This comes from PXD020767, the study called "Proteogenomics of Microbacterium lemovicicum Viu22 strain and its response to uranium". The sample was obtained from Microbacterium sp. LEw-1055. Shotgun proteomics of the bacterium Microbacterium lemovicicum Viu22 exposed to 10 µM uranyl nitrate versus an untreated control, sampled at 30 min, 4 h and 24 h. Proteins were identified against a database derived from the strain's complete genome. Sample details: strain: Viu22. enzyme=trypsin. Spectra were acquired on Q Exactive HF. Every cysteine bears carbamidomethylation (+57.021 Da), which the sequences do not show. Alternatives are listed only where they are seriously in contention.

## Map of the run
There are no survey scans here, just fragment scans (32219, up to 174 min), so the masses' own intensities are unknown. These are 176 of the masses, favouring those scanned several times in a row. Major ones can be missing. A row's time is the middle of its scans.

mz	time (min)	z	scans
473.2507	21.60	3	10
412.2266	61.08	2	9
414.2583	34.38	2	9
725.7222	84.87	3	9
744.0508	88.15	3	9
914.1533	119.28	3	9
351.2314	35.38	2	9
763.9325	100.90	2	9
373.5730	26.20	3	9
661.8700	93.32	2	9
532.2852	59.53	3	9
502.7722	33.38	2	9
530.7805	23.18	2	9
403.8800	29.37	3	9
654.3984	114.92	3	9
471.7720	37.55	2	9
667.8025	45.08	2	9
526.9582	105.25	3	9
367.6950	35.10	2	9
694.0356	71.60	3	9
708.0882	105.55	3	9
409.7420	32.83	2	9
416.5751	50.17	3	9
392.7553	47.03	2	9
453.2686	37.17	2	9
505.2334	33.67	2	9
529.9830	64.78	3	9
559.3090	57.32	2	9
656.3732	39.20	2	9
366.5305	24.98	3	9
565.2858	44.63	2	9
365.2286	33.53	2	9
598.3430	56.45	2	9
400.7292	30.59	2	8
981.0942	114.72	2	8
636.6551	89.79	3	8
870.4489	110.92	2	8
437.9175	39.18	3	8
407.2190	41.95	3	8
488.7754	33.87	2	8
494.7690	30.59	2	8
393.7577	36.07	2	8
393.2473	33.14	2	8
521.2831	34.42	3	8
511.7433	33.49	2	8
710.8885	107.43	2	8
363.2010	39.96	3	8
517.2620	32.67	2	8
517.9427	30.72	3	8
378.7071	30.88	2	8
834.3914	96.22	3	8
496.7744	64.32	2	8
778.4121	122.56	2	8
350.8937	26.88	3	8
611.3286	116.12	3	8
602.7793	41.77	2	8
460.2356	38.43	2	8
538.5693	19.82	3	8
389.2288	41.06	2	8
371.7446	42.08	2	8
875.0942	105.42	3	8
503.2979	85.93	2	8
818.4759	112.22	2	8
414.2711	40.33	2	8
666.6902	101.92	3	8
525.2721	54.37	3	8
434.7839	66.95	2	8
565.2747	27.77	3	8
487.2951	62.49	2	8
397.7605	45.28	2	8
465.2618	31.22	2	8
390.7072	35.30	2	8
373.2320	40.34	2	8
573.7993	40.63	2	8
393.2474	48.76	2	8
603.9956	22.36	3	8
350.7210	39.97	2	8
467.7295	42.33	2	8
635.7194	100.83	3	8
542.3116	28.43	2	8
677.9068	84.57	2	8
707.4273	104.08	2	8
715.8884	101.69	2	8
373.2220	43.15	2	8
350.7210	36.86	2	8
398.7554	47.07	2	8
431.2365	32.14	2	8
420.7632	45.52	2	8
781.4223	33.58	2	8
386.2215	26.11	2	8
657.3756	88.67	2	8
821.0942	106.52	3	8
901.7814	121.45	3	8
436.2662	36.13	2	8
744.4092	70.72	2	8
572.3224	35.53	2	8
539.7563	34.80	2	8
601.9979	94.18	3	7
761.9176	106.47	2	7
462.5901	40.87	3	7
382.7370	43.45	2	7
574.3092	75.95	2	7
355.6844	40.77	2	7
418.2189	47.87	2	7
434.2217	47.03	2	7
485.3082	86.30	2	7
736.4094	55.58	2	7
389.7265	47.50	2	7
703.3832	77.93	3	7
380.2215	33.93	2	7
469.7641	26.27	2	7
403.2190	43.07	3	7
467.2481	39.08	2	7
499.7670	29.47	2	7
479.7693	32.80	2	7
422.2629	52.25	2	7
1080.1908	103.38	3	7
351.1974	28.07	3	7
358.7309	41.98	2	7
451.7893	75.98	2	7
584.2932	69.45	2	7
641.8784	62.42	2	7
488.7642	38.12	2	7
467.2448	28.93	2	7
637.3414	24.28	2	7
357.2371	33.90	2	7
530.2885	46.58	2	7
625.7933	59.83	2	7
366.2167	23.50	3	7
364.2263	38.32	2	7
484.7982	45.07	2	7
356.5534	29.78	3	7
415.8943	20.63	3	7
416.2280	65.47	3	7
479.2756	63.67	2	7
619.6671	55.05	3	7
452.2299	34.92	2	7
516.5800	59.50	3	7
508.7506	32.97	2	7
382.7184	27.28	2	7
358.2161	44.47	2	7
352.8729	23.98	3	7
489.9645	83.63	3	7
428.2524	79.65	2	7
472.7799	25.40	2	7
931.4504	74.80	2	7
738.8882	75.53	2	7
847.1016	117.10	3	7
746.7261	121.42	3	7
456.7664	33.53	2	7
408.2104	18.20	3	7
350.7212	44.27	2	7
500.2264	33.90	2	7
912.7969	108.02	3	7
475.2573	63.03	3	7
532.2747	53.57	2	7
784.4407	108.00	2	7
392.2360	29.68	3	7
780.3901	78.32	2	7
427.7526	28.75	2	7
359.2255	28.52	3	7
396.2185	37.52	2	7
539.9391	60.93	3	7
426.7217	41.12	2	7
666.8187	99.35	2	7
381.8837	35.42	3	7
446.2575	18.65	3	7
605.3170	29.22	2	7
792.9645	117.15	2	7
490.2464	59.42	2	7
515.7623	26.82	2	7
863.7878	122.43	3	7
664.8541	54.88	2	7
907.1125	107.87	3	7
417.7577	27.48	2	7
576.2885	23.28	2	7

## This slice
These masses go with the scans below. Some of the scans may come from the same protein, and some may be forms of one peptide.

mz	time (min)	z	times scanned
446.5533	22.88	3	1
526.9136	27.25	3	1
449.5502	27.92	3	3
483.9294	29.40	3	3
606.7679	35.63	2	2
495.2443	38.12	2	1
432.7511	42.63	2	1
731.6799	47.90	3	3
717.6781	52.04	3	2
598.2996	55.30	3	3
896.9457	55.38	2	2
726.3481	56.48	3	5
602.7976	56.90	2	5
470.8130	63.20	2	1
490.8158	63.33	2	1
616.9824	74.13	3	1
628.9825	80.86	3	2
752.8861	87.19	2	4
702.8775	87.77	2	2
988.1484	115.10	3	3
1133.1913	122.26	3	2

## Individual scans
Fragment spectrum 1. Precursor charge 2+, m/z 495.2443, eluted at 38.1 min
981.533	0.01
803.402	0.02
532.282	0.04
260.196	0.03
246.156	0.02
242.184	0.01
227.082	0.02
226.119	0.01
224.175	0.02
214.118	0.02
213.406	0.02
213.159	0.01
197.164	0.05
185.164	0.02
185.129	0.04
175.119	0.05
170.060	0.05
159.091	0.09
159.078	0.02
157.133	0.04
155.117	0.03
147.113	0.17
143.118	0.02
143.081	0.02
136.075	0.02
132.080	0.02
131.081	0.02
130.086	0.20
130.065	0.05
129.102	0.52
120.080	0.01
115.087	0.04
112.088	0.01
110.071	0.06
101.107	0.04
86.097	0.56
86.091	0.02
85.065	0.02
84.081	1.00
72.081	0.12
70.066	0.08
Interpreted peaks:
mz,ion
175.119,y1 +R
246.156,y2 +A
532.282,y5 +TAN
803.402,y8 +GVD
72.081,imm(V)
112.088,imm(R-NH3)
159.091,imm(W)
Assignment: WGVDTANAR, 90%

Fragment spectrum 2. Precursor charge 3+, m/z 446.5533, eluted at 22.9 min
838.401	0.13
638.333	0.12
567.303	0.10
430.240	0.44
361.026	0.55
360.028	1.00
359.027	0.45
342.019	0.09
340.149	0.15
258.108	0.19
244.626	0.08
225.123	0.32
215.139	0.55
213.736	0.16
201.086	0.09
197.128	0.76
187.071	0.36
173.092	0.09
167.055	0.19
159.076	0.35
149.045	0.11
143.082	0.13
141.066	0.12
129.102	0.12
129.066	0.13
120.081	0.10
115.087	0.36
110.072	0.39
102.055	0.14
Interpreted peaks:
mz,ion
430.240,y4
567.303,y5 +H
638.333,y6 +A
838.401,y8 +AE
225.123,b2-H2O
340.149,b3-H2O
102.055,a1
215.139,a2
258.108,DAA internal
110.072,imm(H)
Assignment: ELDAAAEAHGTPR, 90%

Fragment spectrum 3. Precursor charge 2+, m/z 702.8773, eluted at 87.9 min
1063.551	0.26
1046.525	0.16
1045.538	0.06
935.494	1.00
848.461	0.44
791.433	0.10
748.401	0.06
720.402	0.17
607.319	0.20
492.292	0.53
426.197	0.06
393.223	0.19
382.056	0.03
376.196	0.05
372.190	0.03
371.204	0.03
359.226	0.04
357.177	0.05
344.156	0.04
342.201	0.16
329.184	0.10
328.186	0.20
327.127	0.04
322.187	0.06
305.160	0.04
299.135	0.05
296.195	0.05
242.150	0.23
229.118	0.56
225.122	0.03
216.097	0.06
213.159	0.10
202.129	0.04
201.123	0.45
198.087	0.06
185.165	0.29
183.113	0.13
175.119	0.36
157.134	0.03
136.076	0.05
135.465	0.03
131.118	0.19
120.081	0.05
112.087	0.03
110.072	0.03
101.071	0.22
Interpreted peaks:
mz,ion
175.119,y1 +R
322.187,y2 +F
393.223,y3 +A
492.292,y4 +V
607.319,y5 +D
720.402,y6 +I
791.433,y7 +A
848.461,y8 +G
935.494,y9 +S
1063.551,y10 +Q
229.118,b2 +LD
342.201,b3 +I
305.160,y2-NH3
376.196,y3-NH3
1045.538,y10-H2O
1046.525,y10-NH3
201.123,a2
198.087,QS-H2O internal
216.097,QS internal
242.150,IQ internal
328.186,IDV internal
329.184,IQS internal
344.156,QSGA internal
357.177,DIQ internal
101.071,imm(Q)
112.087,imm(R-NH3)
120.081,imm(F)
202.129,a2 iso1
Assignment: LDIQSGAIDVAFR, 99%

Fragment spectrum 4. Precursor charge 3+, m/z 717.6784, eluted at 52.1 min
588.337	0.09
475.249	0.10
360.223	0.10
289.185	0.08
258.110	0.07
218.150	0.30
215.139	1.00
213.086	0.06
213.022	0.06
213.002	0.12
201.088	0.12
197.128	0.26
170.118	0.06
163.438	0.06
Interpreted peaks:
mz,ion
218.150,y2 +AK
289.185,y3 +A
360.223,y4 +A
475.249,y5 +D
258.110,ADA internal
Assignment: VDAFISTIQNGSQDEADAAAK, 60%; or another sequence or form, 40%

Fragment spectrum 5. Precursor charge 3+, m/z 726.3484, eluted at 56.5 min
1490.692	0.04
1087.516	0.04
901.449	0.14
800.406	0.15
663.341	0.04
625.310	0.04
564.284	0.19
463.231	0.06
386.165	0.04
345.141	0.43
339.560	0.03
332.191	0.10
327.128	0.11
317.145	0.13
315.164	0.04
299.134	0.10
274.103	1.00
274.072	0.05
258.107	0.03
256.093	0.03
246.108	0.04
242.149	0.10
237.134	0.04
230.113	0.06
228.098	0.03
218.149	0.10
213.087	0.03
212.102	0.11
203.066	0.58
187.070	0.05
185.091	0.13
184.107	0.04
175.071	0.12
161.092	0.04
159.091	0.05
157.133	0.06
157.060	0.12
Interpreted peaks:
mz,ion
218.149,y2 +AK
332.191,y3 +N
463.231,y4 +M
564.284,y5 +T
663.341,y6 +V
800.406,y7 +H
901.449,y8 +T
1087.516,y9 +W
1490.692,y14
203.066,b2 +SD
274.103,b3 +A
345.141,b4 +A
315.164,y3-NH3
256.093,b3-H2O
327.128,b4-H2O
175.071,a2
246.108,a3
317.145,a4
187.070,DA internal
212.102,QT-H2O internal
230.113,QT internal
237.134,HV internal
242.149,IQ internal
258.107,DAA internal
159.091,imm(W)
Assignment: SDAAIQTSGGTTWTHVTMNAK, 99%

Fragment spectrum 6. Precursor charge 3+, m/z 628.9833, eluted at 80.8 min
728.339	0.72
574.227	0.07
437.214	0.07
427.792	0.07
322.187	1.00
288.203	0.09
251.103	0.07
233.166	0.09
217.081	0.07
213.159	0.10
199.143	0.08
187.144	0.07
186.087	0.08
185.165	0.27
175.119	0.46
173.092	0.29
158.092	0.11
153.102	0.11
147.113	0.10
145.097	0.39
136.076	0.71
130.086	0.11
Interpreted peaks:
mz,ion
175.119,y1 +R
322.187,y2 +F
437.214,y3 +D
728.339,y6 +GAY
173.092,b2 +TA
158.092,y1-NH3
145.097,a2
217.081,DT internal
136.076,imm(Y)
Assignment: TALKDIDADTLGAYDFR, 90%

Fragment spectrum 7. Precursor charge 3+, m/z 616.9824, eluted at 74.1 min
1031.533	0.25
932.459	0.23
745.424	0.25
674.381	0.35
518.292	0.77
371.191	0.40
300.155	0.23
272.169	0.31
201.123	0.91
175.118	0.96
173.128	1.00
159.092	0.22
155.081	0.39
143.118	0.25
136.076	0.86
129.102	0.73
Interpreted peaks:
mz,ion
175.118,y1 +R
518.292,y4 +TLE
674.381,y6 +GV
745.424,y7 +A
155.081,b2 +GP
173.128,VT-CO internal
201.123,VT internal
136.076,imm(Y)
Assignment: GPVTTGLGYEEAGVTLER, 90%

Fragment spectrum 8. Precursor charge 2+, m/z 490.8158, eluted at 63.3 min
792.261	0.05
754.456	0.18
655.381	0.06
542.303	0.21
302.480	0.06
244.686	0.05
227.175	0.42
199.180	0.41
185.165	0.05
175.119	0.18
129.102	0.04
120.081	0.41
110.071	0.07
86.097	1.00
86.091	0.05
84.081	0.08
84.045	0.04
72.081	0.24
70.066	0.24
Interpreted peaks:
mz,ion
175.119,y1 +R
542.303,y5
655.381,y6 +L
754.456,y7 +V
227.175,b2 +IL
199.180,a2
70.066,imm(P)
72.081,imm(V)
86.097,imm(L/I)
Assignment: ILVLPNGVR, 99%

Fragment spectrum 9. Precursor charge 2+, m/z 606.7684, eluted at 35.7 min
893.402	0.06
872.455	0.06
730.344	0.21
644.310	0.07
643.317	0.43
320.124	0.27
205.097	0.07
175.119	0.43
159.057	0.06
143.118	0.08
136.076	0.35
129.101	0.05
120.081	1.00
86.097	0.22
Interpreted peaks:
mz,ion
175.119,y1 +R
643.317,y6
730.344,y7 +S
893.402,y8 +Y
205.097,b2 +FG
320.124,b3 +D
120.081,imm(F)
136.076,imm(Y)
Assignment: FGDYSPQGADR, 99%

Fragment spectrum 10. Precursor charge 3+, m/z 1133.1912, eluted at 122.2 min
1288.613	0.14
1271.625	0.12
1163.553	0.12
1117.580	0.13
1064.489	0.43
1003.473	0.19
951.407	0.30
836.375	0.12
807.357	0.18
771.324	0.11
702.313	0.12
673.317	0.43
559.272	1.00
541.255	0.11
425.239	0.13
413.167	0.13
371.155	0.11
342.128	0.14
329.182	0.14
Interpreted peaks:
mz,ion
559.272,y5
673.317,y6 +N
836.375,y7 +Y
951.407,y8 +D
1064.489,y9 +L
1163.553,y10 +V
807.357,b8
1003.473,b10 +PV
1288.613,b13 +IDG
329.182,y3-H2O
541.255,y5-H2O
702.313,b7-H2O
342.128,PDE internal
371.155,PASD internal
413.167,PDEA internal
425.239,PVID internal
Assignment: TPASDFTSPVIDGWSDSLTGAEVLDYNPDEAK, 90%

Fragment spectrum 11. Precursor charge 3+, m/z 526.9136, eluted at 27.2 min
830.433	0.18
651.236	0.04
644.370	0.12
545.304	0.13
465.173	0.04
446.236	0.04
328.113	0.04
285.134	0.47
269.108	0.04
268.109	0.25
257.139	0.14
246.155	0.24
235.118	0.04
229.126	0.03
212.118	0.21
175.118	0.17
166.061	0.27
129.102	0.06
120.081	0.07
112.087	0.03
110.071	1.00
Interpreted peaks:
mz,ion
175.118,y1 +R
246.155,y2 +A
446.236,y4 +AE
545.304,y5 +V
644.370,y6 +V
830.433,y8 +GE
285.134,b2 +FH
229.126,y2-NH3
257.139,a2
235.118,HP internal
328.113,PDD internal
465.173,HPDD internal
651.236,PDDHGE internal
110.071,imm(H)
112.087,imm(R-NH3)
120.081,imm(F)
Assignment: FHPDDHGEVVAEAR, 99%

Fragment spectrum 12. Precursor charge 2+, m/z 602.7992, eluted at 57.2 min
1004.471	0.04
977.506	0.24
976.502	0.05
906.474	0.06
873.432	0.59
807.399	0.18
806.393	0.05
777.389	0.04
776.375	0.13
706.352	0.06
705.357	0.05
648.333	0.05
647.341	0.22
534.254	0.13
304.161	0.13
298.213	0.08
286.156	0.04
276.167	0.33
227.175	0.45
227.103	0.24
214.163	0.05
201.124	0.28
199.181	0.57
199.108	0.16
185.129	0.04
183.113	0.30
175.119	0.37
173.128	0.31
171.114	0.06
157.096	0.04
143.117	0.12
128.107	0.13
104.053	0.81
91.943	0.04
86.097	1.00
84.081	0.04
Interpreted peaks:
mz,ion
175.119,y1 +R
304.161,y2 +E
534.254,y4 +TE
647.341,y5 +L
776.375,y6 +E
873.432,y7 +P
1004.471,y8 +M
201.124,b2 +VT
286.156,y2-H2O
183.113,b2-H2O
173.128,a2
199.108,PE-CO internal
227.103,PE internal
86.097,imm(L/I)
104.053,imm(M)
Assignment: VTMPELTEER, 99%

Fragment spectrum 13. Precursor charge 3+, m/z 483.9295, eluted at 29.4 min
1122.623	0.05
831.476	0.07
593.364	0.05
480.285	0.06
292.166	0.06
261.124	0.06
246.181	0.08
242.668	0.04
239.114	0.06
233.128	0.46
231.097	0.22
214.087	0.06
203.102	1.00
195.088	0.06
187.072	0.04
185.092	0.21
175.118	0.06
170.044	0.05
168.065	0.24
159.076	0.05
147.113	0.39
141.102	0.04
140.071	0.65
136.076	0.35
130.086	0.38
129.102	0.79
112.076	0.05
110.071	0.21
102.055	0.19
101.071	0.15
Interpreted peaks:
mz,ion
147.113,y1 +K
246.181,y2 +V
480.285,y4 +AY
593.364,y5 +L
831.476,y7 +TH
1122.623,y9 +YK
231.097,b2 +TE
129.102,y1-H2O
130.086,y1-NH3
203.102,a2
233.128,PY-CO internal
239.114,TH internal
261.124,PY internal
292.166,YK internal
102.055,imm(E)
110.071,imm(H)
136.076,imm(Y)
Assignment: TEPYKTHLAYVK, 99%

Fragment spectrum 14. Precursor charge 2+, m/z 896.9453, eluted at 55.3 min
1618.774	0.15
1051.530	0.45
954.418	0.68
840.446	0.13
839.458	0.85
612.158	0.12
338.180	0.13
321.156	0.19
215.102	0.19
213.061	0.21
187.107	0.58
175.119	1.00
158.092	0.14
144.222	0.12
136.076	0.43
Interpreted peaks:
mz,ion
175.119,y1 +R
338.180,y2 +Y
839.458,y7
1051.530,y9 +PD
215.102,b2 +DV
954.418,b8
1618.774,b14
158.092,y1-NH3
321.156,y2-NH3
187.107,a2
136.076,imm(Y)
Assignment: DVQQDRPDSTLSLYR, 90%

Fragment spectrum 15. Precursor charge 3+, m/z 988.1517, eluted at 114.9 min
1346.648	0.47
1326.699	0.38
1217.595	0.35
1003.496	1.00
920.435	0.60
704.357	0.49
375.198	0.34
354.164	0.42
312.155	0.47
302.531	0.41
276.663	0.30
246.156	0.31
Interpreted peaks:
mz,ion
246.156,y2 +AR
375.198,y3 +E
704.357,y6 +TEV
1003.496,y9 +GEL
1217.595,y11 +DV
1346.648,y12 +E
354.164,b3-NH3
Assignment: QELAASSLDAQFNQLEDVGELTEVEAR, 60%; or another sequence or form, 40%

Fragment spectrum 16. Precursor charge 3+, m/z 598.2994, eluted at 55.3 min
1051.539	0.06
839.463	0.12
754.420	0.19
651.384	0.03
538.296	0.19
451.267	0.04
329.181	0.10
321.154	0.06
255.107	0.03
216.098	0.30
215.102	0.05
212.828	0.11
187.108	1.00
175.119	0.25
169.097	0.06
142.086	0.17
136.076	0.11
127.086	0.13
Same neutral mass as scan 14, in a different charge state and at about the same time. The peaks in common include that scan's b2, y1, y7 and y9.
Interpreted peaks:
mz,ion
175.119,y1 +R
451.267,y3 +LY
538.296,y4 +S
651.384,y5 +L
839.463,y7 +ST
1051.539,y9 +PD
215.102,b2 +DV
321.154,y2-NH3
187.108,a2
136.076,imm(Y)
Assignment: DVQQDRPDSTLSLYR, 99%

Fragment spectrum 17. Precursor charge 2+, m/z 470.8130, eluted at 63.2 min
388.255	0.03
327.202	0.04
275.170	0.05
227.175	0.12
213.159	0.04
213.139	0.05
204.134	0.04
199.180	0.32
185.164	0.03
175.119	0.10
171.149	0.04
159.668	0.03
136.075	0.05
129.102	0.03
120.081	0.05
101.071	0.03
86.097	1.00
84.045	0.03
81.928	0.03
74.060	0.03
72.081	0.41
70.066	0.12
Interpreted peaks:
mz,ion
204.134,y2 +GK
275.170,y3 +A
388.255,y4 +L
227.175,b2 +LI
129.102,y1-H2O
199.180,a2
185.164,IV-CO internal
213.159,IV internal
327.202,VVQ internal
72.081,imm(V)
84.045,imm(Q-NH3)
86.097,imm(L/I)
101.071,imm(Q)
Assignment: LIVVQLAGK, 65%; or another sequence or form, 35%

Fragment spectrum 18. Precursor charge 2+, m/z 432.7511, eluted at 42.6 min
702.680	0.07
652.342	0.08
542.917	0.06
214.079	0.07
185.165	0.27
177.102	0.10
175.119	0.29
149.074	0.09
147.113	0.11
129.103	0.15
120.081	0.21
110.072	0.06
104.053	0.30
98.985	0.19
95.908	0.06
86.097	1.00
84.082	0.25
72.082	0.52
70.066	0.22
Interpreted peaks: no ion series assigned
Assignment: no reliable match

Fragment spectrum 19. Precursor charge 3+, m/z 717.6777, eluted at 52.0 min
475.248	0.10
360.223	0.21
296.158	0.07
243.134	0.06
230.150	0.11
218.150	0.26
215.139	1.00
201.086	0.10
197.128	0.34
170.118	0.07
Interpreted peaks:
mz,ion
218.150,y2 +AK
360.223,y4 +AA
475.248,y5 +D
Assignment: VDAFISTIQNGSQDEADAAAK, 60%; or another sequence or form, 40%

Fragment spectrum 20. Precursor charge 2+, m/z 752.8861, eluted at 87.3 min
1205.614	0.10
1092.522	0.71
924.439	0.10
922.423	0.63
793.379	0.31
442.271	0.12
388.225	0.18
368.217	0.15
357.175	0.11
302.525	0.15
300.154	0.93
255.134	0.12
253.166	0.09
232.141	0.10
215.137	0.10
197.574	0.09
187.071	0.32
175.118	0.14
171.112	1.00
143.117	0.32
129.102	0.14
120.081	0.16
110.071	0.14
Interpreted peaks:
mz,ion
175.118,y1 +R
232.141,y2 +G
388.225,y4 +GV
793.379,y7 +FEE
922.423,y8 +E
1092.522,y10 +GI
1205.614,y11 +L
171.112,b2 +LG
300.154,b3 +E
143.117,a2
187.071,GE internal
357.175,GELG internal
120.081,imm(F)
Assignment: LGELGIEFEEGVGR, 99%

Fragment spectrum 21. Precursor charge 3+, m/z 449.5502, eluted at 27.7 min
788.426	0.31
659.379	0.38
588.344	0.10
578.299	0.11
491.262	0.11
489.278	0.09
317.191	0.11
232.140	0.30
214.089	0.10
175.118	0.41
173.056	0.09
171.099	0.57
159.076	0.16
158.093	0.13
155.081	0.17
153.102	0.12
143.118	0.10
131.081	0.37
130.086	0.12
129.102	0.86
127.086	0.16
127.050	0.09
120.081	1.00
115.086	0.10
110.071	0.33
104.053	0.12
Interpreted peaks:
mz,ion
175.118,y1 +R
232.140,y2 +G
489.278,y4 +KE
588.344,y5 +V
659.379,y6 +A
788.426,y7 +E
159.076,b2 +TG
158.093,y1-NH3
131.081,a2
104.053,imm(M)
Assignment: TGDGPMEAVKEGR, 99%

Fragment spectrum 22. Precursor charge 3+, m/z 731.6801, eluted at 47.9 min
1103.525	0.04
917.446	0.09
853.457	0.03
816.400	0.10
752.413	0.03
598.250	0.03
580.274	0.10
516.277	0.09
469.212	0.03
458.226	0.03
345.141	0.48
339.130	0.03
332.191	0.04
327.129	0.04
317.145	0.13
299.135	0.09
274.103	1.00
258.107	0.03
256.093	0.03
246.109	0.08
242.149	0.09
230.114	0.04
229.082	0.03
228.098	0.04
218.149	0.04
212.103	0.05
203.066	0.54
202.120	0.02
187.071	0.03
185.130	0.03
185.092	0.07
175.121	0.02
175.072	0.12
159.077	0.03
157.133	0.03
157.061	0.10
Relative to scan 5, the neutral mass is about 16.00 Da heavier. Recurring here: that scan's b2, b3, b4, y2 and y3. Shifted by that mass: that scan's y5 to 580.274, y7 to 816.400, y8 to 917.446, y9 to 1103.525.
Interpreted peaks:
mz,ion
218.149,y2 +AK
332.191,y3 +N
580.274,y5 +TM[Oxidation]
816.400,y7 +HV
917.446,y8 +T
1103.525,y9 +W
203.066,b2 +SD
274.103,b3 +A
345.141,b4 +A
458.226,b5 +I
516.277,y5-CH4SO
256.093,b3-H2O
327.129,b4-H2O
175.072,a2
246.109,a3
317.145,a4
157.133,AI-CO internal
159.077,GT internal
185.130,AI internal
187.071,DA internal
212.103,QT-H2O internal
230.114,QT internal
242.149,IQ internal
258.107,DAA internal
Assignment: SDAAIQTSGGTTWTHVTM[Oxidation]NAK, 99%

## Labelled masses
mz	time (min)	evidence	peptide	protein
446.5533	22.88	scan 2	ELDAAAEAHGTPR	-
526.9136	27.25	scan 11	FHPDDHGEVVAEAR	-
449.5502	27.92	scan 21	TGDGPMEAVKEGR	DUF3117 domain-containing protein (A0A2T7WEI2)
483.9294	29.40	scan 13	TEPYKTHLAYVK	-
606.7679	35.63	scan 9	FGDYSPQGADR	-
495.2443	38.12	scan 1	WGVDTANAR	-
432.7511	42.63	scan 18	unassigned	-
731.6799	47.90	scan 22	SDAAIQTSGGTTWTHVTM[Oxidation]NAK	-
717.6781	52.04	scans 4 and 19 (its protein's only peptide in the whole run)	VDAFISTIQNGSQDEADAAAK (uncertain)	Peptide ABC transporter substrate-binding protein (A0A147EWM6), if the peptide is right (rests on one peptide)
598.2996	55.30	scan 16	DVQQDRPDSTLSLYR	-
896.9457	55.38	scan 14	DVQQDRPDSTLSLYR	-
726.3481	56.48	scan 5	SDAAIQTSGGTTWTHVTMNAK	-
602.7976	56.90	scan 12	VTMPELTEER	-
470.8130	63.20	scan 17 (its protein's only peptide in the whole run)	LIVVQLAGK (uncertain)	ruvA, if the peptide is right (rests on one peptide)
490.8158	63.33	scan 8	ILVLPNGVR	-
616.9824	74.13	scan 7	GPVTTGLGYEEAGVTLER	-
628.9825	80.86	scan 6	TALKDIDADTLGAYDFR	-
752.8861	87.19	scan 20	LGELGIEFEEGVGR	-
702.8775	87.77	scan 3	LDIQSGAIDVAFR	-
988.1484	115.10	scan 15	QELAASSLDAQFNQLEDVGELTEVEAR (uncertain)	-
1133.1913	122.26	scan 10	TPASDFTSPVIDGWSDSLTGAEVLDYNPDEAK	-